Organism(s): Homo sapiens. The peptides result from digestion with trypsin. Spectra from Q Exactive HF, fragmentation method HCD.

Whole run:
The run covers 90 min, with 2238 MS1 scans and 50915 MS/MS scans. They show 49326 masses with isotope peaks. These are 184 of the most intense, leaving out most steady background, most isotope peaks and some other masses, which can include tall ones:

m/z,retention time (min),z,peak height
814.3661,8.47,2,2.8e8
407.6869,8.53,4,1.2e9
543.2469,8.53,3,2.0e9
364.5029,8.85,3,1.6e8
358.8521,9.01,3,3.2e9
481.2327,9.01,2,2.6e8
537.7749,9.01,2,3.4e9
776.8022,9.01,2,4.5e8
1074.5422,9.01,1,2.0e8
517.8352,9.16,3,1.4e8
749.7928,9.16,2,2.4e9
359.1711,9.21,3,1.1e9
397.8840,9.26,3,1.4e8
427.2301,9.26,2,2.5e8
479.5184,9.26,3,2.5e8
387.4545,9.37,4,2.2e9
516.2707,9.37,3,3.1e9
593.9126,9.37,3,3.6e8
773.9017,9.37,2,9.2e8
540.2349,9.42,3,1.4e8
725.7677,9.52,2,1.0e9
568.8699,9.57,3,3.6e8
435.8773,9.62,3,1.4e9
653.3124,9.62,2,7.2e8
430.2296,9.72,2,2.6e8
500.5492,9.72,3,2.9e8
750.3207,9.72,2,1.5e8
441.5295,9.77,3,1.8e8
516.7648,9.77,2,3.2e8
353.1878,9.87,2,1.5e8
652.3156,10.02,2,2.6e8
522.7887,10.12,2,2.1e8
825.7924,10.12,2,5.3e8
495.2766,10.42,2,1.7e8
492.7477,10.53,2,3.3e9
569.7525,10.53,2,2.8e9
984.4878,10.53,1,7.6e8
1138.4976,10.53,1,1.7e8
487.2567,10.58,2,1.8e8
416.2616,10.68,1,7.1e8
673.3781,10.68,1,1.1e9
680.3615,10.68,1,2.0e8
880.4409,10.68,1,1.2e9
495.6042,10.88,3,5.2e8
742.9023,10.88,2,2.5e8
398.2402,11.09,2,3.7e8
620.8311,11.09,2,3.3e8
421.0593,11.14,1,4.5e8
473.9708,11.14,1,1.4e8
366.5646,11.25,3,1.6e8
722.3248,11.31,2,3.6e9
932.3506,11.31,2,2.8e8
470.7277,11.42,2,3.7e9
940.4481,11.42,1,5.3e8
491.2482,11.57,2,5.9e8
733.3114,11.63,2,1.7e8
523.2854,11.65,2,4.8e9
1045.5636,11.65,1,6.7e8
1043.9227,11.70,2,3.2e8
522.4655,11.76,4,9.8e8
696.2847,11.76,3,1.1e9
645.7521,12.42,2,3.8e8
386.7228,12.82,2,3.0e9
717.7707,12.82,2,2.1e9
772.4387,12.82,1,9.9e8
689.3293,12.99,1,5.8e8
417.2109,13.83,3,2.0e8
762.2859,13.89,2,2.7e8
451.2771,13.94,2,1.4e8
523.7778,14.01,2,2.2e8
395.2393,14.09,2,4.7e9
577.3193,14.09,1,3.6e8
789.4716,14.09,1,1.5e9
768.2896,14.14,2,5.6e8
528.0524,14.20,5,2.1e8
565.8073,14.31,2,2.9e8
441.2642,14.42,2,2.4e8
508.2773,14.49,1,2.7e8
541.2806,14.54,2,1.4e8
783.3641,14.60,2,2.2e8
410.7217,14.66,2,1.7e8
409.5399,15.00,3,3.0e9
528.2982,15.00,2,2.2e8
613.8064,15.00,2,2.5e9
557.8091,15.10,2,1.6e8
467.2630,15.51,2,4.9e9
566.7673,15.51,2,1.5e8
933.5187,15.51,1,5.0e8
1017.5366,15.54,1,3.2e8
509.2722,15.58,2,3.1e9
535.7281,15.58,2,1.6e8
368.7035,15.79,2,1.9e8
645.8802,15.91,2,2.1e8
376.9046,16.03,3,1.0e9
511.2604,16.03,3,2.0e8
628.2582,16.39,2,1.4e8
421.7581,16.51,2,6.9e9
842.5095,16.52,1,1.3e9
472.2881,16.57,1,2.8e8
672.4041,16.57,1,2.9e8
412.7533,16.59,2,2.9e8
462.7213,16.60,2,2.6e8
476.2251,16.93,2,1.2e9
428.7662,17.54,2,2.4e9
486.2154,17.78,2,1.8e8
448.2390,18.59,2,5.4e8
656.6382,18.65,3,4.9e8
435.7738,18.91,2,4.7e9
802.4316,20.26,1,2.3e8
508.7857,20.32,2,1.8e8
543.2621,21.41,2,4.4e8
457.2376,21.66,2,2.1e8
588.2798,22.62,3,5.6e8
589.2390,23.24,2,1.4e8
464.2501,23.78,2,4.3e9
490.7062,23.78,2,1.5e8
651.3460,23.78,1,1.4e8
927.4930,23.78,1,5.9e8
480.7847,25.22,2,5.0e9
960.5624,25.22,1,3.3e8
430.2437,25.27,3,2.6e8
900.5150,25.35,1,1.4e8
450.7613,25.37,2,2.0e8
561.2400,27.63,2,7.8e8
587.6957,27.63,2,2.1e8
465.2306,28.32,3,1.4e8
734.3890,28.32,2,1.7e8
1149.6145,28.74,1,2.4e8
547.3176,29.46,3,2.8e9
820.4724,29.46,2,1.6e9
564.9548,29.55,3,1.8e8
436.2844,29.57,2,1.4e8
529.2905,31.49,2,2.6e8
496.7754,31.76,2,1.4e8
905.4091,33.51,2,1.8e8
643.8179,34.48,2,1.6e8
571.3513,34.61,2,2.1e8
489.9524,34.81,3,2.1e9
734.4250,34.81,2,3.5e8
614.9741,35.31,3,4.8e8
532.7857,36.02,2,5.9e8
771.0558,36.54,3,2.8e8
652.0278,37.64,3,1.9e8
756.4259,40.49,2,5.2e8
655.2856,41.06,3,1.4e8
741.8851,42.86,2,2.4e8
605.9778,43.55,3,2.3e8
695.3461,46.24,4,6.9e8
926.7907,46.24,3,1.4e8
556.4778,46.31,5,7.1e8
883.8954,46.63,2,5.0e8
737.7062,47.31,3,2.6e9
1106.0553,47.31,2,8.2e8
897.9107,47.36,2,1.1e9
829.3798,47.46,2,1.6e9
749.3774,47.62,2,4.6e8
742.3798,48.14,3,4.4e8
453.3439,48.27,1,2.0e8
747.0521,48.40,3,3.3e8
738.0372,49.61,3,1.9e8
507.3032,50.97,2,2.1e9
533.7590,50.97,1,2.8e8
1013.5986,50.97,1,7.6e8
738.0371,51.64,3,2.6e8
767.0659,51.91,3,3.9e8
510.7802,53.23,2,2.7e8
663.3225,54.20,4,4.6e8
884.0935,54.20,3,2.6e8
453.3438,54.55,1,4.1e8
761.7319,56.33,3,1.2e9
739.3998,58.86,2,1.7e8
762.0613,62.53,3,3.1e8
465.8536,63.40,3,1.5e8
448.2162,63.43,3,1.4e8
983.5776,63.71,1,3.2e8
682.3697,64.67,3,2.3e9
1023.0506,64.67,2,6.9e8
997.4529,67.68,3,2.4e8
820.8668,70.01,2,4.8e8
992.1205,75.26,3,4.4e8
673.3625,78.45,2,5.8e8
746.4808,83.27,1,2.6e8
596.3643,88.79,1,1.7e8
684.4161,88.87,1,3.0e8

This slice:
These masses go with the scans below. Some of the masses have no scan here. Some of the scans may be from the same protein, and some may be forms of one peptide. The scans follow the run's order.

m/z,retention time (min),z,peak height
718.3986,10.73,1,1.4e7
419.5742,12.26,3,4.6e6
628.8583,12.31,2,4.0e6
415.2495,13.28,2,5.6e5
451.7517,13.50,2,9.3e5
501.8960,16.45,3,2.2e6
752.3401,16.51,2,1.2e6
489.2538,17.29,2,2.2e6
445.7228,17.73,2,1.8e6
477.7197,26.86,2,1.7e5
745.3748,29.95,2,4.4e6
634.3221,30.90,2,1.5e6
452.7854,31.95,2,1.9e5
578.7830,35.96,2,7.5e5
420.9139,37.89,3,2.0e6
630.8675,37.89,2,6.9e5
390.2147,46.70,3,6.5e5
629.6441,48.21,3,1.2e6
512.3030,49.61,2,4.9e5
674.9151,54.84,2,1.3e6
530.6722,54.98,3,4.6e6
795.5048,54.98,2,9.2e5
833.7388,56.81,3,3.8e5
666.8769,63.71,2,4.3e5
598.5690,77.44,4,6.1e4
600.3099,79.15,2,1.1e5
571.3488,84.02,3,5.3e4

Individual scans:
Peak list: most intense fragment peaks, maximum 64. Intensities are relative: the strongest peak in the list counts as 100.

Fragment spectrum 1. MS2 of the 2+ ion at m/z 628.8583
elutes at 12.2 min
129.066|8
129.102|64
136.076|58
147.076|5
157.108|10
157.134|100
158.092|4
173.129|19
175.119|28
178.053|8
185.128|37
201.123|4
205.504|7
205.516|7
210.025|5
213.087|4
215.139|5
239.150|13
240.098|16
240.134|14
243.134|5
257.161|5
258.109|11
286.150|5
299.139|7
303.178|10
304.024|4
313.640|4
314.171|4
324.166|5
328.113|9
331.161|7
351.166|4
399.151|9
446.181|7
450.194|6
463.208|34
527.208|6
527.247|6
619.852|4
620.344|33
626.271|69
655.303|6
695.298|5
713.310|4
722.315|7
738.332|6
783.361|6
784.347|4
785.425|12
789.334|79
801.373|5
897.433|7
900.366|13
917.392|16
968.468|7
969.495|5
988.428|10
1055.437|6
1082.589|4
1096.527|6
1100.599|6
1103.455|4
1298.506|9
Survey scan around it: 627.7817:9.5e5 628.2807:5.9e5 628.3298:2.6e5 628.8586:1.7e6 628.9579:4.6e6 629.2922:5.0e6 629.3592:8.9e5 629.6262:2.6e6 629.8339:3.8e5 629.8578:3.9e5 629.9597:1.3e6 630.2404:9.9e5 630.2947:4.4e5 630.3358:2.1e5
Fragment annotation: y1 +R = 175.119; y10 = 1100.599; b9 = 969.495; b10 +L = 1082.589; y1-H2O = 157.108; y1-NH3 = 158.092; precursor-H2O^2+ = 619.852; precursor-NH3^2+ = 620.344
ID: RQEILSNAGLR
Confidence in the match: 90%

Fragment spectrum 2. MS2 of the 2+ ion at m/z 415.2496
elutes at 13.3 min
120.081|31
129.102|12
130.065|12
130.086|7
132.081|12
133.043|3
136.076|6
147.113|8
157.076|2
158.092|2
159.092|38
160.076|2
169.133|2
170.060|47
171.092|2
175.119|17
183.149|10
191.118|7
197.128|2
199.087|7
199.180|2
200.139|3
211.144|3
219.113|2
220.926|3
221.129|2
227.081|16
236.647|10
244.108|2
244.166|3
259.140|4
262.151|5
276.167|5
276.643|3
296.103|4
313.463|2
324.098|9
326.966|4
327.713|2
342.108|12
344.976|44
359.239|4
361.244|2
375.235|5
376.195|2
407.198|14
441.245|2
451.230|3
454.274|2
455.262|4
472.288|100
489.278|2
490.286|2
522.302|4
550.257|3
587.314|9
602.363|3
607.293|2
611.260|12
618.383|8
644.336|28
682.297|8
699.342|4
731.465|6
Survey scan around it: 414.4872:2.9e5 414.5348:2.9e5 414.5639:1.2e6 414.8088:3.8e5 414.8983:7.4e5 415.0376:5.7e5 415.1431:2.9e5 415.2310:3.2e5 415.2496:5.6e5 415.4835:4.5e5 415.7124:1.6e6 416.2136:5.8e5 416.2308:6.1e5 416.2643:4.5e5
Fragment annotation: y1 +R = 175.119; y3 +SI = 375.235; y4 +N = 489.278; y5 +L = 602.363; b4 = 455.262; y1-NH3 = 158.092; a2 = 200.139
ID: NILNSIR
Confidence in the match: 75%
Other contenders: something unlisted (confidence 25%)

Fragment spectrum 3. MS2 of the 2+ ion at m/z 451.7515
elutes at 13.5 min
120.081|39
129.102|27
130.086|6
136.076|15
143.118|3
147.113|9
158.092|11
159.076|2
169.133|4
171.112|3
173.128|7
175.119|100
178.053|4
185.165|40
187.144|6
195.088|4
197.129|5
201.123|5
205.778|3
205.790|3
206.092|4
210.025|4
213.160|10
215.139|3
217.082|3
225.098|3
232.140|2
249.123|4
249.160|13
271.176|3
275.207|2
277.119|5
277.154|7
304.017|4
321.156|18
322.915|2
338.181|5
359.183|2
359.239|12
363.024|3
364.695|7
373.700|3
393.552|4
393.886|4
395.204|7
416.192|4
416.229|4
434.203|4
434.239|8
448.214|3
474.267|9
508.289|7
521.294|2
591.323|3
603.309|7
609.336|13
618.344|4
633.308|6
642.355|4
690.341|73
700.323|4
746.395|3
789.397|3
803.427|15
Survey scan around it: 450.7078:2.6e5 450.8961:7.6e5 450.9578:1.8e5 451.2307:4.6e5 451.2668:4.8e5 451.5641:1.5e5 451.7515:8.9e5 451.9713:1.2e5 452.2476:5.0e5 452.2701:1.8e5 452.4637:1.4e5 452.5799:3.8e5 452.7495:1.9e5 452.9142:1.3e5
Fragment annotation: y1 +R = 175.119; y3 +AI = 359.239; y4 +D = 474.267; y5 +E = 603.309; y6 +S = 690.341; y7 +L = 803.427; b2 +VL = 213.160; y1-NH3 = 158.092; y2-NH3 = 271.176; a2 = 185.165; LS-CO internal = 173.128; LS internal = 201.123; SE internal = 217.082
ID: VLSEDAIR
Confidence in the match: 99%
Probably co-isolated: TGHSLLHTLYGR/3 at m/z 452.25, with b2 = 159.076; y2 = 232.140; y3 = 395.204; y4 = 508.289; b6 = 609.336; b7 = 746.395

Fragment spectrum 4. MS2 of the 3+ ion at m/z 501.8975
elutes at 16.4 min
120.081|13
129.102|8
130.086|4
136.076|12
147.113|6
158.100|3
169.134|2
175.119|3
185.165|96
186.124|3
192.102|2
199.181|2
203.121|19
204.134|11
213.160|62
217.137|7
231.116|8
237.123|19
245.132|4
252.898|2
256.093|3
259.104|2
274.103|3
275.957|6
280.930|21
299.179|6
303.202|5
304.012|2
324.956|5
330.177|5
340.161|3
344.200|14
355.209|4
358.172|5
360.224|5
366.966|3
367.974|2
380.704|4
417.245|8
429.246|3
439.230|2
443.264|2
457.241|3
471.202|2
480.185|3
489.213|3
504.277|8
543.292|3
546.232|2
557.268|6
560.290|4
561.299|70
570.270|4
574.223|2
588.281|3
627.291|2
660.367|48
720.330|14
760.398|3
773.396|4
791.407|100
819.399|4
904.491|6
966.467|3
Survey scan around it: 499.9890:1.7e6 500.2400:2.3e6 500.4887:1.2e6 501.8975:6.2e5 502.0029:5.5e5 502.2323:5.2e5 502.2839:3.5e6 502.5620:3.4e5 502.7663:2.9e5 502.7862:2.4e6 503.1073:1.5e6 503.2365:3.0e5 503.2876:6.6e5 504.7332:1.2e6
Fragment annotation: y1 +K = 147.113; y3 +HA = 355.209; y5 +SD = 557.268; y6 +Y = 720.330; y7 +V = 819.399; y8 +F = 966.467; y1-H2O = 129.102; y1-NH3 = 130.086; a2 = 237.123; immonium F = 120.081; immonium Y = 136.076
ID: TYGSEFVYSDHAK
Confidence in the match: 90%
Probably co-isolated: VIMVGSGGVGK/2 at m/z 502.28, with y2 = 204.134; b2 = 213.160; y3 = 303.202; b3 = 344.200; y4 = 360.224; y5 = 417.245; y6 = 504.277; y7 = 561.299; y8 = 660.367; y9 = 791.407; y10 = 904.491

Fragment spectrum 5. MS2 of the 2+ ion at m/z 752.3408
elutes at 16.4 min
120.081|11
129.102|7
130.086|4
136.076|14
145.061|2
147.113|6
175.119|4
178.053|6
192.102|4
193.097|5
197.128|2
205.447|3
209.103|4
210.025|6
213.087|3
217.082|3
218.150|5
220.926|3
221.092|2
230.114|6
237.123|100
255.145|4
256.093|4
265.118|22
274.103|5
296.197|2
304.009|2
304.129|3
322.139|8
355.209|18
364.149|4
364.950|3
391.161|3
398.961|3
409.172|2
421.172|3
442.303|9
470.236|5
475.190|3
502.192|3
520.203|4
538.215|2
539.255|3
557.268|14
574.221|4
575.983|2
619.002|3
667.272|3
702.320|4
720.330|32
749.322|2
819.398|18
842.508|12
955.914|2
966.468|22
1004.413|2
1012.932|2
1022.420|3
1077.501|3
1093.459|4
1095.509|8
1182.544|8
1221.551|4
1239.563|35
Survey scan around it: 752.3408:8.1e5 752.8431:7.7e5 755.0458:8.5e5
Same neutral mass as scan 4, in a different charge state and at about the same time. Shared peaks include scan 4's y1, y3, y5, y6, y7 and y8.
Fragment annotation: y1 +K = 147.113; y2 +A = 218.150; y3 +H = 355.209; y4 +D = 470.236; y5 +S = 557.268; y6 +Y = 720.330; y7 +V = 819.398; y8 +F = 966.468; y9 +E = 1095.509; y10 +S = 1182.544; y11 +G = 1239.563; b2 +TY = 265.118; b3 +G = 322.139; b4 +S = 409.172; b5 +E = 538.215; y1-H2O = 129.102; y1-NH3 = 130.086; y5-H2O = 539.255; y6-H2O = 702.320; y9-H2O = 1077.501; y11-H2O = 1221.551; b3-H2O = 304.129; b4-H2O = 391.161; b5-H2O = 520.203; b6-H2O = 667.272; a2 = 237.123; GS internal = 145.061; YG-CO internal = 193.097; HA internal = 209.103; SE internal = 217.082; YG internal = 221.092; GSE-H2O internal = 256.093; GSE internal = 274.103; SEF internal = 364.149; GSEF internal = 421.172; immonium F = 120.081; immonium Y = 136.076
ID: TYGSEFVYSDHAK
Confidence in the match: 99%

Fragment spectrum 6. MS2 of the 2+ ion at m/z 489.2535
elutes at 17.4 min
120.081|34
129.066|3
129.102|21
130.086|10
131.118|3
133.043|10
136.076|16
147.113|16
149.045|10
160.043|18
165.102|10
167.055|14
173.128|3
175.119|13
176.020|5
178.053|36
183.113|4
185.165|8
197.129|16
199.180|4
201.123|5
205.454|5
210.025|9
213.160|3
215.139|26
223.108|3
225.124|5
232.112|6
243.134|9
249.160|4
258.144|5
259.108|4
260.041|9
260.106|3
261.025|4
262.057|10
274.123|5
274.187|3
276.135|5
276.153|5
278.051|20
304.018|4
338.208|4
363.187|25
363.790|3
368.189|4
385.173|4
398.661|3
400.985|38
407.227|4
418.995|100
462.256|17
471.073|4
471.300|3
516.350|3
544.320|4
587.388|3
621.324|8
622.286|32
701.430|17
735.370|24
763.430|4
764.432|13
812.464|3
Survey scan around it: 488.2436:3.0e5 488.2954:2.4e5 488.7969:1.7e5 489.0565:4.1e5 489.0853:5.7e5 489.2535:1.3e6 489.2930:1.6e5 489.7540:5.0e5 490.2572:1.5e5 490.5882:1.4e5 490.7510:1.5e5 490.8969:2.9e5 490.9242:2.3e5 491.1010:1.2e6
Fragment annotation: y1 +K = 147.113; y2 +E = 276.153; y3 +S = 363.187; y4 +V = 462.256; y5 +C(cam) = 622.286; y6 +L = 735.370; y6^2+ = 368.189; b2 +EL = 243.134; y1-H2O = 129.102; y1-NH3 = 130.086; y2-H2O = 258.144; b2-H2O = 225.124; b3-H2O = 338.208; a2 = 215.139; immonium C(cam) = 133.043
ID: ELLC(cam)VSEK
Confidence in the match: 99%

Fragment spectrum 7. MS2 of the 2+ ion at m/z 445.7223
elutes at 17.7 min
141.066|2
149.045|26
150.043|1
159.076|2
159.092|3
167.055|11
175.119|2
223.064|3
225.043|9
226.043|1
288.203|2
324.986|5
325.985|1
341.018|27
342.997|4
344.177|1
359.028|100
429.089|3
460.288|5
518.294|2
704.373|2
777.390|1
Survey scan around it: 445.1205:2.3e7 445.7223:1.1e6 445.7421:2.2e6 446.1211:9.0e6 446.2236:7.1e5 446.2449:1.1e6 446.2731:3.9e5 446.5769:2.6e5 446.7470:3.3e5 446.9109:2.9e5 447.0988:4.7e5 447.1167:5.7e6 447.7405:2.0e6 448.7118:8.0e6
Fragment annotation: y1 +R = 175.119; y2 +L = 288.203; y4 +TE = 518.294; y5 +W = 704.373; y5-NH3^2+ = 344.177; a2 = 159.076; immonium W = 159.092
ID: GEWTELR
Confidence in the match: 90%

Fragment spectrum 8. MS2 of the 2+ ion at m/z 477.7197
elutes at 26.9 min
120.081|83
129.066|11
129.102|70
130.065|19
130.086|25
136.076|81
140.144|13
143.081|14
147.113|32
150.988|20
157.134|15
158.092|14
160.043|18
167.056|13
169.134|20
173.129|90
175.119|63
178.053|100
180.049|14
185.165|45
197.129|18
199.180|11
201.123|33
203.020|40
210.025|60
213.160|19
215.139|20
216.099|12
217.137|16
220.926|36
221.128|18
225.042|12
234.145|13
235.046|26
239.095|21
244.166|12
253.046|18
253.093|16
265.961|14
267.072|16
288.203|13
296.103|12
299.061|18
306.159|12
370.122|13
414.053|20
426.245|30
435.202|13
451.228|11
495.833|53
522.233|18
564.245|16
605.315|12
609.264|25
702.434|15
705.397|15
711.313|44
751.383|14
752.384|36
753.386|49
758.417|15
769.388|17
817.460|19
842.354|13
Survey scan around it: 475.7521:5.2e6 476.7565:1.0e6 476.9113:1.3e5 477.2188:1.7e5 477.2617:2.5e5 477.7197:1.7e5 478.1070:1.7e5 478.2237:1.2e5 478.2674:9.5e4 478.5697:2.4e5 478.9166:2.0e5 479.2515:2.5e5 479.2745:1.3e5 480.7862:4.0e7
Fragment annotation: y1 +R = 175.119; y2 +M = 306.159; y3 +E = 435.202; y4 +E = 564.245; y5 +F = 711.313; y1-NH3 = 158.092; immonium F = 120.081
ID: KDFEEMR
Confidence in the match: 90%

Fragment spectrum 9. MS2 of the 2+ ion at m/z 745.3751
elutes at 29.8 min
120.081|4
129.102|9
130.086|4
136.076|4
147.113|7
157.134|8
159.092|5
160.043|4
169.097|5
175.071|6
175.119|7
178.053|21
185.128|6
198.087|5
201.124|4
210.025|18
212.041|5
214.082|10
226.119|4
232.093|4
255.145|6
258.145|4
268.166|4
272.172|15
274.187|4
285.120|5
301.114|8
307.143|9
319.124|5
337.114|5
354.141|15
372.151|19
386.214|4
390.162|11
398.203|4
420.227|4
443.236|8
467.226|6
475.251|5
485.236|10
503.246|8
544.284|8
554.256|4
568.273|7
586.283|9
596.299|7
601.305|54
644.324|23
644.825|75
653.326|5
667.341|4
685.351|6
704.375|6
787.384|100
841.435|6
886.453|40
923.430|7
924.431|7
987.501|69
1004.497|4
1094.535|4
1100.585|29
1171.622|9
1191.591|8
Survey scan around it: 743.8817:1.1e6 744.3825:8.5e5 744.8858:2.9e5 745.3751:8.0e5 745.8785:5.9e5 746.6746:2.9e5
Fragment annotation: y1 +R = 175.119; y2 +P = 272.172; y3 +N = 386.214; y4 +G = 443.236; y5 +T = 544.284; y6 +G = 601.305; y7 +W = 787.384; y8 +V = 886.453; y9 +T = 987.501; y10 +L = 1100.585; y11 +A = 1171.622; b2 +SS = 175.071; b3 +G = 232.093; b4 +S = 319.124; b5 +A = 390.162; b6 +L = 503.246; y2-NH3 = 255.145; b3-H2O = 214.082; b4-H2O = 301.114; b5-H2O = 372.151; b6-H2O = 485.236; b7-H2O = 586.283; b8-H2O = 685.351; a6 = 475.251; AL-CO internal = 157.134; AL internal = 185.128; TV internal = 201.124; immonium W = 159.092
ID: SSGSALTVWGTGNPR
Confidence in the match: 99%

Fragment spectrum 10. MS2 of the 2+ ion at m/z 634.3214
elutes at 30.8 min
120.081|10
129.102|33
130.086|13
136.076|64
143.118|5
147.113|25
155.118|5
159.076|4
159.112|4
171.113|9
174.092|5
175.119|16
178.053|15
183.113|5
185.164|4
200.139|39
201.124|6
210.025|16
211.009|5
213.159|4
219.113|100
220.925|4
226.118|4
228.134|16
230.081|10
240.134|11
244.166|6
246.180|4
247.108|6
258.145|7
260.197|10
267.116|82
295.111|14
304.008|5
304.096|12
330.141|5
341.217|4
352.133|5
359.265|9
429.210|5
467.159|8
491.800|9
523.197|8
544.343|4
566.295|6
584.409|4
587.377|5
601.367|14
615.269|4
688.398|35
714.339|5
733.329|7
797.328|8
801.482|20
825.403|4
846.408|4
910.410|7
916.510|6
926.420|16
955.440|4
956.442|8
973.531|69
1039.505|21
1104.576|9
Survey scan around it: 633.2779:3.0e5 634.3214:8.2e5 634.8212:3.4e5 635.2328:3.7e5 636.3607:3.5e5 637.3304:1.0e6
Fragment annotation: y1 +K = 147.113; y2 +L = 260.197; y3 +V = 359.265; y5 +GQ = 544.343; y6 +G = 601.367; y7 +S = 688.398; y8 +L = 801.482; y9 +D = 916.510; y10 +G = 973.531; y11 +M = 1104.576; b2 +YM = 295.111; b3 +G = 352.133; b4 +D = 467.159; y1-H2O = 129.102; y1-NH3 = 130.086; a2 = 267.116; LS-H2O internal = 183.113; VL-CO internal = 185.164; QV-CO internal = 200.139; LS internal = 201.124; VL internal = 213.159; QV internal = 228.134; LSG-H2O internal = 240.134; LSG internal = 258.145; MGD internal = 304.096; SGGQ internal = 330.141; QVL internal = 341.217; immonium Y = 136.076
ID: YMGDLSGGQVLK
Confidence in the match: 99%

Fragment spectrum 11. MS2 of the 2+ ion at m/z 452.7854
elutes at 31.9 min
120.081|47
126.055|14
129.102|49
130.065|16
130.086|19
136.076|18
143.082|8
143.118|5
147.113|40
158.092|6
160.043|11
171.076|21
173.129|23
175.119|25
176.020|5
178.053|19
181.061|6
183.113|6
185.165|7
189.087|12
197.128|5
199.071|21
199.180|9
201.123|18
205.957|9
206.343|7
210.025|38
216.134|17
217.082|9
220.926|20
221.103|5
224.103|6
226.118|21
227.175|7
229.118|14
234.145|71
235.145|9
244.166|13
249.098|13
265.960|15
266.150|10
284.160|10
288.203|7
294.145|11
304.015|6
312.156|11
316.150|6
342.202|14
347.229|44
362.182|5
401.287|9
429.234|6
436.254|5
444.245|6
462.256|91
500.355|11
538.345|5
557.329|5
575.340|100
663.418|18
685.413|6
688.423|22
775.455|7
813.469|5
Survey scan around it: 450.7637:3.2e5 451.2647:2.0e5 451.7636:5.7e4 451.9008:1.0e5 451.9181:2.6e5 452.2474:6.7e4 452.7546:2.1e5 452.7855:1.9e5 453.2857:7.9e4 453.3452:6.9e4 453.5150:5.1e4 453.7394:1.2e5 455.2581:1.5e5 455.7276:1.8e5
Fragment annotation: y1 +R = 175.119; y2 +I = 288.203; y3 +L = 401.287; y4 +V = 500.355; y5 +Y = 663.418; b2 +AA = 143.082; y1-NH3 = 158.092; immonium Y = 136.076
ID: AAVYVLIR
Confidence in the match: 90%
Probably co-isolated: ESILDLSK/2 at m/z 452.75, with y1 = 147.113; b2 = 217.082; y2 = 234.145; y3 = 347.229; y4 = 462.256; y5 = 575.340; y6 = 688.423; y7 = 775.455

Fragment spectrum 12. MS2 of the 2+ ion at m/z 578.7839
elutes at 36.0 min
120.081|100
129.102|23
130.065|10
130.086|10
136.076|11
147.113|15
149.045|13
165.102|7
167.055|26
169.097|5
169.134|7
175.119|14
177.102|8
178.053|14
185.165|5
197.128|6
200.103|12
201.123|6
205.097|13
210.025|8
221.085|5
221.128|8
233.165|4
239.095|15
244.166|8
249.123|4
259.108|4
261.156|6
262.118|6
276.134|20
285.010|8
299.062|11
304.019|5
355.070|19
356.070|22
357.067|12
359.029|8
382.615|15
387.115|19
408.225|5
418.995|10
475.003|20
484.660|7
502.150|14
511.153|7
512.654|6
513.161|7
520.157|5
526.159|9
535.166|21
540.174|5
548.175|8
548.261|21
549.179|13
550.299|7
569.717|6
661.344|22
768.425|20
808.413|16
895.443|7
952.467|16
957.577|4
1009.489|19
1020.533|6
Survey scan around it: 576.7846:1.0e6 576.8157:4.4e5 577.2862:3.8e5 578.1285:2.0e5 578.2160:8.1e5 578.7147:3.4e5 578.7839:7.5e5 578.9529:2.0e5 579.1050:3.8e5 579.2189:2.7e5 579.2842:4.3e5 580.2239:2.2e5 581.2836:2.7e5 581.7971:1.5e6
Fragment annotation: y1 +R = 175.119; y4 +NC(cam)V = 548.261; y5 +L = 661.344; y6 +F = 808.413; y7 +S = 895.443; y8 +G = 952.467; y9 +G = 1009.489; b2 +FG = 205.097; b3 +G = 262.118; a2 = 177.102; immonium F = 120.081
ID: FGGSFLNC(cam)VR
Confidence in the match: 99%

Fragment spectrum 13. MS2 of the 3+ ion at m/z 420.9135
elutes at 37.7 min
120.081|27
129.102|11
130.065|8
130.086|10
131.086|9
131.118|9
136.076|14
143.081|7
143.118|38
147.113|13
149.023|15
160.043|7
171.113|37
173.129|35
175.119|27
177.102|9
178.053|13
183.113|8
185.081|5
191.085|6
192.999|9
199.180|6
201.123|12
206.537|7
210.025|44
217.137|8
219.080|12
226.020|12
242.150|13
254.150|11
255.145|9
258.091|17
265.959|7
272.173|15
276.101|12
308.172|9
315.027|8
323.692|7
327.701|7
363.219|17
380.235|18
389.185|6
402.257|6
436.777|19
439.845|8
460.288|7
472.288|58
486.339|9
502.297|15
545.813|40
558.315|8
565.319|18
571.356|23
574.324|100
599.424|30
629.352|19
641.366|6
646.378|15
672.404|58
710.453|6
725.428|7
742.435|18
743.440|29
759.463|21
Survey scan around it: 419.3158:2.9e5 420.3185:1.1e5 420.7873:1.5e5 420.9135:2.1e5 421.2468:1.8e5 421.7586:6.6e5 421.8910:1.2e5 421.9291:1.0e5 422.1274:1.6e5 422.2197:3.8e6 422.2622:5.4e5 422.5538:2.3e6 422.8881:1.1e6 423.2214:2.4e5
Fragment annotation: y1 +R = 175.119; y2 +P = 272.173; y5 +AFR = 646.378; y5^2+ = 323.692; y6 +L = 759.463; y6^2+ = 380.235; y7^2+ +I = 436.777; y8^2+ +M = 502.297; y9^2+ +S = 545.813; y10^2+ +G = 574.324; b2 +LG = 171.113; b4 +SM = 389.185; y2-NH3 = 255.145; y4-NH3 = 558.315; y5-NH3 = 629.352; y6-NH3 = 742.435; y10-H2O^2+ = 565.319; a2 = 143.118; SM-CO internal = 191.085; SM internal = 219.080; GSM-H2O internal = 258.091; GSM internal = 276.101; immonium F = 120.081
ID: LGSMILAFRPR
Confidence in the match: 99%

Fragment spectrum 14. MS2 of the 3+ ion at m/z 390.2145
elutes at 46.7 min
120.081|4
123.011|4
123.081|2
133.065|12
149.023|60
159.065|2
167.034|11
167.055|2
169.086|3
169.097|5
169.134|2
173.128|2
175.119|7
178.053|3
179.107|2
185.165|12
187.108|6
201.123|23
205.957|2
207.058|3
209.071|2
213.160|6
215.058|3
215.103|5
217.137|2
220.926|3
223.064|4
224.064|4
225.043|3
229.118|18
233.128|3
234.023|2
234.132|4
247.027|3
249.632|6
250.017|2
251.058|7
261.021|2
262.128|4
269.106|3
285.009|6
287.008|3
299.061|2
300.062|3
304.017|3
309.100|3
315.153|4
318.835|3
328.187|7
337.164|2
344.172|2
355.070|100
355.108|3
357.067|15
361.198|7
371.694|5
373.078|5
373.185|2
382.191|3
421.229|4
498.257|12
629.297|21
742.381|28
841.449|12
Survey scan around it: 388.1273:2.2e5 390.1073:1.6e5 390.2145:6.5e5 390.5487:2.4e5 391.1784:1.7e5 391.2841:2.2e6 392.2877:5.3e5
Fragment annotation: y1 +R = 175.119; y2 +W = 361.198; y3 +H = 498.257; y3^2+ = 249.632; y4 +M = 629.297; y4^2+ = 315.153; y5 +L = 742.381; y5^2+ = 371.694; y6 +V = 841.449; y6^2+ = 421.229; b2 +VD = 215.103; b3 +L = 328.187; y2-NH3 = 344.172; a2 = 187.108; LMH internal = 382.191
ID: VDLVLMHWR
Confidence in the match: 99%

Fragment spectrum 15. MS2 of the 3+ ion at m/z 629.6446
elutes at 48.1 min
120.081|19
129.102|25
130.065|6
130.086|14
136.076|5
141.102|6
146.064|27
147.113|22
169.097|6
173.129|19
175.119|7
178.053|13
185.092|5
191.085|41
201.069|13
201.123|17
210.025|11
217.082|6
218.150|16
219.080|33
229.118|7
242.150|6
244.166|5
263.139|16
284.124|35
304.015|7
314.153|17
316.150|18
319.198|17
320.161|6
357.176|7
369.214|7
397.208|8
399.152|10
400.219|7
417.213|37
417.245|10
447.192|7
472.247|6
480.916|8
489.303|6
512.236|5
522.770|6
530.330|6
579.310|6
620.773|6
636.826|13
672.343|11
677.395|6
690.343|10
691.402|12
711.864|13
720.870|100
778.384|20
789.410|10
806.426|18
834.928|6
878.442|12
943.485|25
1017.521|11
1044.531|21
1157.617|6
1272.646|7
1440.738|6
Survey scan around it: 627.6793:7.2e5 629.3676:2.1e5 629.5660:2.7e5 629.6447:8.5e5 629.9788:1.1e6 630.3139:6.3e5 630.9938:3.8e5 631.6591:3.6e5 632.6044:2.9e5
Fragment annotation: y1 +K = 147.113; y2 +A = 218.150; y3 +T = 319.198; y5 +GL = 489.303; y7 +TT = 691.402; y8 +D = 806.426; y9 +H = 943.485; y9^2+ = 472.247; y10 +T = 1044.531; y10^2+ = 522.770; y11 +L = 1157.617; y11^2+ = 579.310; y12 +D = 1272.646; y12^2+ = 636.826; y13^2+ +A = 672.343; y14 +P = 1440.738; y14^2+ = 720.870; y15^2+ +D = 778.384; y16^2+ +L = 834.928; y17^2+ +S = 878.442; b2 +MS = 219.080; b4 +LD = 447.192; y1-H2O = 129.102; y1-NH3 = 130.086; y2-NH3 = 201.123; y14-H2O^2+ = 711.864; b2-H2O = 201.069; b3-H2O = 314.153; a2 = 191.085; PA-CO internal = 141.102; PA internal = 169.097; DT internal = 217.082; LD internal = 229.118; DPA internal = 284.124; SLD internal = 316.150; LDPA internal = 397.208; DPAD internal = 399.152
ID: MSLDPADLTHDTTGLTAK
Confidence in the match: 99%
Probably co-isolated: LQDIVSALEDR/2 at m/z 629.84, with y1 = 175.119; b2 = 242.150; b3 = 357.176; y6 = 690.343; y7 = 789.410; y9 = 1017.521

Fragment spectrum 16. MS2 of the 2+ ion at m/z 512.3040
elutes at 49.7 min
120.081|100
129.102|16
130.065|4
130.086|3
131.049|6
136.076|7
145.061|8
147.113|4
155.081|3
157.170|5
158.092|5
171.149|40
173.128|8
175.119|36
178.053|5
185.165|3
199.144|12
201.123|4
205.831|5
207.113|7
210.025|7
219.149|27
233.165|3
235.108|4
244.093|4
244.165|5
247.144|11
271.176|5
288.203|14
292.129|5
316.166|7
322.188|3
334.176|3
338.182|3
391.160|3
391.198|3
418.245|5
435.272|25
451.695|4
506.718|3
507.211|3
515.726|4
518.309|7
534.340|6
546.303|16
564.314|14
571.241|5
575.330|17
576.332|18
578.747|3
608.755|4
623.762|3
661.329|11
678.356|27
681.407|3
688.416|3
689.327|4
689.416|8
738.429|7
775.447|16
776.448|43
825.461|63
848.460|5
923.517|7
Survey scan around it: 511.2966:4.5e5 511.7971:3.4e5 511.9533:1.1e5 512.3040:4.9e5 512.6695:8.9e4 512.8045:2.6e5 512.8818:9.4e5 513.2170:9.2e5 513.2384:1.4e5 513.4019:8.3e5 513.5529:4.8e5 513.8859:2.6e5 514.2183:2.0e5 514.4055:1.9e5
Fragment annotation: y1 +R = 175.119; y2 +L = 288.203; y3 +F = 435.272; y4 +V = 534.340; y5 +F = 681.407; y6 +G = 738.429; y7 +S = 825.461; b2 +VV = 199.144; y1-NH3 = 158.092; y2-NH3 = 271.176; y3-NH3 = 418.245; a2 = 171.149; SG internal = 145.061; SGF internal = 292.129; VSGF internal = 391.198; immonium F = 120.081
ID: VVSGFVFLR
Confidence in the match: 99%
Probably co-isolated: VFSIGPVFR/2 at m/z 511.30, with b2 = 247.144; y2 = 322.188; b3 = 334.176; y4 = 518.309; y5 = 575.330; y6 = 688.416; y7 = 775.447

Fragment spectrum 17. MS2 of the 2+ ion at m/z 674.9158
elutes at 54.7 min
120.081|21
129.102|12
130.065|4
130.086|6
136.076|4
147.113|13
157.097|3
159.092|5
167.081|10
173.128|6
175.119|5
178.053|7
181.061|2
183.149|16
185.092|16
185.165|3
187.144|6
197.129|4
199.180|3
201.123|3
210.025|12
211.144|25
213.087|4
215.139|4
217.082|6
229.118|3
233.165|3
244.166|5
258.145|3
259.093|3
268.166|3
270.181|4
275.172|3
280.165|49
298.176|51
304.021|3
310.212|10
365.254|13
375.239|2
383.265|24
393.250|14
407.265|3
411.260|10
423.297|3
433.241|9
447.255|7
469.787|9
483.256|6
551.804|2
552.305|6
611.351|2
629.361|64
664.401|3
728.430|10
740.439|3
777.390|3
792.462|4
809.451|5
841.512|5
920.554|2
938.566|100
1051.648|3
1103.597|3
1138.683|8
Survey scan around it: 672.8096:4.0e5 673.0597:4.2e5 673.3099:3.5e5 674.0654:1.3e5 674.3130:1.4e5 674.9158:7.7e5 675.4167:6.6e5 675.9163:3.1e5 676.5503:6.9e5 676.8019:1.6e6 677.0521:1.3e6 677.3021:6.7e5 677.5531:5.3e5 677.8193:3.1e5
Fragment annotation: y1 +K = 147.113; y2 +Q = 275.172; y4 +SA = 433.241; y6 +PV = 629.361; y7 +V = 728.430; y8 +L = 841.512; y9 +P = 938.566; y9^2+ = 469.787; y10 +I = 1051.648; y11 +S = 1138.683; b2 +LP = 211.144; b3 +S = 298.176; b4 +I = 411.260; y1-H2O = 129.102; y1-NH3 = 130.086; y2-NH3 = 258.145; y6-H2O = 611.351; y9-H2O = 920.554; b3-H2O = 280.165; b4-H2O = 393.250; a2 = 183.149; a3 = 270.181; a4 = 383.265; PS-CO internal = 157.097; PS-H2O internal = 167.081; SI-CO internal = 173.128; PS internal = 185.092; VP internal = 197.129; SI internal = 201.123; PLV internal = 310.212; PLVP internal = 407.265; IPLV internal = 423.297; PVSAQ internal = 483.256
ID: LPSIPLVPVSAQK
Confidence in the match: 99%

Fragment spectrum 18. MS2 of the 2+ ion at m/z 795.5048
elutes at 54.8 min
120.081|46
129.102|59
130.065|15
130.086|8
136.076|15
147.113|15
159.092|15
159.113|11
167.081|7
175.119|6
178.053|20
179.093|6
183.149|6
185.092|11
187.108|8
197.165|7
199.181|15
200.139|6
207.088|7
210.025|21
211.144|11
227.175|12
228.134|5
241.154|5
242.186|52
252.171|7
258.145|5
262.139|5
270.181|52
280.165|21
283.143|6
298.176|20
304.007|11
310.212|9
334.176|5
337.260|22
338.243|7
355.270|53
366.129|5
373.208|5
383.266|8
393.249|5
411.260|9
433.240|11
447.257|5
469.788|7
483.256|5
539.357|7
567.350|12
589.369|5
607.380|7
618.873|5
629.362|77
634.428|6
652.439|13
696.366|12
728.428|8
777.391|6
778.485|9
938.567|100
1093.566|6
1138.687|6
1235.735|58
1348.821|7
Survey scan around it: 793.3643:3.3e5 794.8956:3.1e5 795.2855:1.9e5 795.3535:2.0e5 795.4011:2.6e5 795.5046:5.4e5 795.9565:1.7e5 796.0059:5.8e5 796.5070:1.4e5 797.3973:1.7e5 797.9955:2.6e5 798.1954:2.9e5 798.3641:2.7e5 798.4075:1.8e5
Against scan 17, this peptide measures about 241.18 Da heavier. The peaks in common include that scan's y1, y4, y6, y7, y9, y9^2+ and y11. Moved by the same mass: scan 17's b3 to 539.357 (b5 here), b4 to 652.439 (b6 here).
Fragment annotation: y1 +K = 147.113; y4 +SAQ = 433.240; y6 +PV = 629.362; y7 +V = 728.428; y9 +PL = 938.567; y9^2+ = 469.788; y11 +SI = 1138.687; y12 +P = 1235.735; y13 +L = 1348.821; b2 +LK = 242.186; b3 +L = 355.270; b5 +PS = 539.357; b6 +I = 652.439; y1-H2O = 129.102; y1-NH3 = 130.086; y2-NH3 = 258.145; b3-H2O = 337.260; b3-NH3 = 338.243; b6-H2O = 634.428; VS-CO internal = 159.113; PS-H2O internal = 167.081; LP-CO internal = 183.149; PS internal = 185.092; VS internal = 187.108; LP internal = 211.144; LPS-H2O internal = 280.165; LPS internal = 298.176; PLV internal = 310.212; LPSI internal = 411.260; PVSAQ internal = 483.256; PSIPLV internal = 607.380
ID: LKLPSIPLVPVSAQK
Confidence in the match: 99%

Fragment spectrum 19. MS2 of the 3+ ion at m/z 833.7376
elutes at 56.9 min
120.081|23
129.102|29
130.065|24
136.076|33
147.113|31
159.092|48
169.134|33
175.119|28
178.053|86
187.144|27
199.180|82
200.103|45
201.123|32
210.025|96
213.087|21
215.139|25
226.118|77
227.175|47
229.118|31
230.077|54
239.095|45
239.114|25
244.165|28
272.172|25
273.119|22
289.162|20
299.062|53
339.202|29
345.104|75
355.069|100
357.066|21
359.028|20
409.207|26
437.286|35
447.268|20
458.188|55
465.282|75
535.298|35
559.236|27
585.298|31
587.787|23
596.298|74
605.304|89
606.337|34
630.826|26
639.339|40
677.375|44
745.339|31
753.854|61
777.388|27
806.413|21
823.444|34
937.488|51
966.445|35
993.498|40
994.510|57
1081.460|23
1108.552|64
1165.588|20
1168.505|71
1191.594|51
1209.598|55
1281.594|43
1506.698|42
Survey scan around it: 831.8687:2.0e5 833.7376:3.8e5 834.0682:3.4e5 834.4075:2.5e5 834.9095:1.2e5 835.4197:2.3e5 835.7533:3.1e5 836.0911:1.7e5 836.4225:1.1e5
Fragment annotation: y1 +R = 175.119; y2 +N = 289.162; y4 +FV = 535.298; y5 +A = 606.337; y6 +A = 677.375; y7 +E = 806.413; y8 +C(cam) = 966.445; y10 +SD = 1168.505; y11 +L = 1281.594; y13 +PQ = 1506.698; y13^2+ = 753.854; b2 +AQ = 200.103; b6 = 585.298; b10 = 993.498; y13-NH3^2+ = 745.339; SGQ internal = 273.119; PQL internal = 339.202; PDPV internal = 409.207; immonium F = 120.081
ID: AQLSGQPDPVPQLSDC(cam)EAAFVNR
Confidence in the match: 99%

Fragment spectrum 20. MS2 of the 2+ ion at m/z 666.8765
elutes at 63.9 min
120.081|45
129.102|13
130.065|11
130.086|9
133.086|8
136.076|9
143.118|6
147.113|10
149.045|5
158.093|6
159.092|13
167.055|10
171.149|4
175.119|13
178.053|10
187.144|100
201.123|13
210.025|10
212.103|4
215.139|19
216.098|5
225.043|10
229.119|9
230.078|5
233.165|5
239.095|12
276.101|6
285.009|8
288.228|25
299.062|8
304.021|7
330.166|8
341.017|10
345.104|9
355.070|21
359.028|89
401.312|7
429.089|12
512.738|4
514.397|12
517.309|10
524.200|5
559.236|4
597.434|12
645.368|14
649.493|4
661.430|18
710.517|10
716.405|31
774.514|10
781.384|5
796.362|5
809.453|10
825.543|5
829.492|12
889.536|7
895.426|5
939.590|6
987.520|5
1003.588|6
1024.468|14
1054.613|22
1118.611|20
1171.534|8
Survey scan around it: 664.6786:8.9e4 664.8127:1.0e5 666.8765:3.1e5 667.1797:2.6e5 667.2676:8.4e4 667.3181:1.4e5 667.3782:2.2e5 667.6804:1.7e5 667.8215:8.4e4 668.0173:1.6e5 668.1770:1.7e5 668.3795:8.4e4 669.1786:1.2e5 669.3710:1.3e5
Fragment annotation: y1 +R = 175.119; y4 +TLQ = 517.309; y5 +Q = 645.368; y6 +A = 716.405; y7 +L = 829.492; y1-NH3 = 158.093; immonium F = 120.081
ID: LNEFLAQTLQR
Confidence in the match: 75%
Other contenders: something unlisted (confidence 25%)

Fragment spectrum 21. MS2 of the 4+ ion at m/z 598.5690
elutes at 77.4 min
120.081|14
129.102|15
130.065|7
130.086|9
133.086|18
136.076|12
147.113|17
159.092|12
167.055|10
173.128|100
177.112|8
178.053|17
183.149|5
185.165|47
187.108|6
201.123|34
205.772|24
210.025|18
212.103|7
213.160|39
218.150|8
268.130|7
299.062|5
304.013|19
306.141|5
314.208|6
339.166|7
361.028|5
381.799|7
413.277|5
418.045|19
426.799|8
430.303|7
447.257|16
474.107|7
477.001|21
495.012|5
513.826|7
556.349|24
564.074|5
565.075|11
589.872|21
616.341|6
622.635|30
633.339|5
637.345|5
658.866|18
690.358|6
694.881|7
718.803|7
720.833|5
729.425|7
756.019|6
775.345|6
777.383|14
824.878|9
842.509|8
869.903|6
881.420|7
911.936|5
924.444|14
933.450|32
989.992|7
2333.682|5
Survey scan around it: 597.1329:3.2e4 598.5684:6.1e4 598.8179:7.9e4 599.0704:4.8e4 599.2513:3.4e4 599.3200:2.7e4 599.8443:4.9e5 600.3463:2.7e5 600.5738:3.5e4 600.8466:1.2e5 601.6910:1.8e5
Fragment annotation: y1 +K = 147.113; y2 +A = 218.150; y4 +LV = 430.303; y15^2+ = 777.383; y18^2+ +PNT = 933.450; y19^2+ +I = 989.992; b2 +SL = 201.123; b3 +L = 314.208; b4 +V = 413.277; y1-H2O = 129.102; y1-NH3 = 130.086; y18-H2O^2+ = 924.444; a2 = 173.128
ID: SLLVIPNTLAVNAAQDSTDLVAK, carrying a potassium ion in place of a proton (+37.956 Da) at an undetermined site
Confidence in the match: 40%
Other contenders: something unlisted (confidence 60%)

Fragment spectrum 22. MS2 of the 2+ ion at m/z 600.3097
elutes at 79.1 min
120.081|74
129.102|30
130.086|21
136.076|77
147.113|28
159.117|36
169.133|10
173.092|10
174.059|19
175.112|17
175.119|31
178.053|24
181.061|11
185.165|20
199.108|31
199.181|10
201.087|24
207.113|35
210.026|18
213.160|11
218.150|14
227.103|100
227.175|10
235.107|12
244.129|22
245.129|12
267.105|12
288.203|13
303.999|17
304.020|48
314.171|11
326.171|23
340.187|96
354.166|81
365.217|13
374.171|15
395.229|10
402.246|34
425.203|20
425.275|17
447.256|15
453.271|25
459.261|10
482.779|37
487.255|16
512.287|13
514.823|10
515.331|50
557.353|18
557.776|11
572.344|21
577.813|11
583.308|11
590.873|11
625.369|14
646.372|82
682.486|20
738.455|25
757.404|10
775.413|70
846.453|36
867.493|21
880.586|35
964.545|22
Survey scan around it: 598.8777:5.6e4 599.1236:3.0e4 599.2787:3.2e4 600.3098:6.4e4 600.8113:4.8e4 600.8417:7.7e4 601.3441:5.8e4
Fragment annotation: y1 +R = 175.119; y2 +L = 288.203; y3 +N = 402.246; y4 +L = 515.331; y5 +M = 646.372; y6 +E = 775.413; y7 +A = 846.453; b3 +(pyro)-QEL = 354.166; b4 +A = 425.203; y6-H2O = 757.404; a3 = 326.171; ELA internal = 314.171
ID: (pyro)-QELAEMLNLR
Confidence in the match: 99%

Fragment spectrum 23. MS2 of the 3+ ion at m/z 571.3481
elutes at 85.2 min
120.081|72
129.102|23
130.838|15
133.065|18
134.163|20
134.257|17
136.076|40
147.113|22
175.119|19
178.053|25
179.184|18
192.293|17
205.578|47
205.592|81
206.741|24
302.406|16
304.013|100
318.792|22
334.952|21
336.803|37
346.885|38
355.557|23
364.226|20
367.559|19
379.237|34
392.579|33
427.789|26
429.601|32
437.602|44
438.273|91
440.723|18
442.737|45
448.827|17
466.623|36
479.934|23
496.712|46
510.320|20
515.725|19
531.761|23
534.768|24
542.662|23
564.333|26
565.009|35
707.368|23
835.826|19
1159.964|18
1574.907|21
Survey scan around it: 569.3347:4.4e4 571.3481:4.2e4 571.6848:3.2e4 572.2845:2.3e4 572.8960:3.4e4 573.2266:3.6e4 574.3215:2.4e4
Fragment annotation: no assignments
ID: none found

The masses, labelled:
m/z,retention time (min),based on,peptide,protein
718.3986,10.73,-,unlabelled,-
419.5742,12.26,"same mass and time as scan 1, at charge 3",RQEILSNAGLR,ASMTL
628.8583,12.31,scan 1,RQEILSNAGLR,ASMTL
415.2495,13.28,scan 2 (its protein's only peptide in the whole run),NILNSIR (uncertain),"ECEL1, if the peptide is right (rests on one peptide)"
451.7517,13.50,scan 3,VLSEDAIR,DTYMK
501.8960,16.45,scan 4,TYGSEFVYSDHAK,DNAJC13
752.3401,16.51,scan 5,TYGSEFVYSDHAK,DNAJC13
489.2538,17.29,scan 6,ELLC(cam)VSEK,INPP1
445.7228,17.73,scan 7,GEWTELR,PITHD1
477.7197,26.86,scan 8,KDFEEMR,COX6C
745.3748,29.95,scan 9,SSGSALTVWGTGNPR,GFUS
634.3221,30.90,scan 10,YMGDLSGGQVLK,HMOX2
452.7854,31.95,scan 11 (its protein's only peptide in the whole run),AAVYVLIR,THUMPD3 (rests on one peptide)
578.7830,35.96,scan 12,FGGSFLNC(cam)VR,QNG1
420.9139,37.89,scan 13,LGSMILAFRPR,GDAP1
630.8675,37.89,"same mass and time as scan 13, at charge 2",LGSMILAFRPR,GDAP1
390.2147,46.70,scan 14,VDLVLMHWR,DNAJC13
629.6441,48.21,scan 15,MSLDPADLTHDTTGLTAK,NENF
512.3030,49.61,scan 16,VVSGFVFLR,RASA1
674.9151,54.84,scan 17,LPSIPLVPVSAQK,TOMM34
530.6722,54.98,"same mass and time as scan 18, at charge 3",LKLPSIPLVPVSAQK,TOMM34
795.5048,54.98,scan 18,LKLPSIPLVPVSAQK,TOMM34
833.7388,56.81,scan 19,AQLSGQPDPVPQLSDC(cam)EAAFVNR,ACCSL
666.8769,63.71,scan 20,LNEFLAQTLQR (uncertain),"LTA4H, if the peptide is right"
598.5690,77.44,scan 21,"SLLVIPNTLAVNAAQDSTDLVAK, carrying a potassium ion in place of a proton (+37.956 Da) at an undetermined site (only a guess)","TCP1, if the peptide is right"
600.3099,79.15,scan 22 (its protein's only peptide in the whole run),(pyro)-QELAEMLNLR,TPRXL (rests on one peptide)
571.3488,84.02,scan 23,unlabelled,-

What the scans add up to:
- Scans 4, 5 and 14: 2 peptides of DnaJ homolog subfamily C member 13 (DNAJC13, O75165). These scans cover residues 719-727 and 1672-1684 of its 2243 residues.
- Scans 17 and 18: 2 peptides of Mitochondrial import receptor subunit TOM34 (TOMM34, Q15785). These scans cover residues 142-156 of its 309 residues.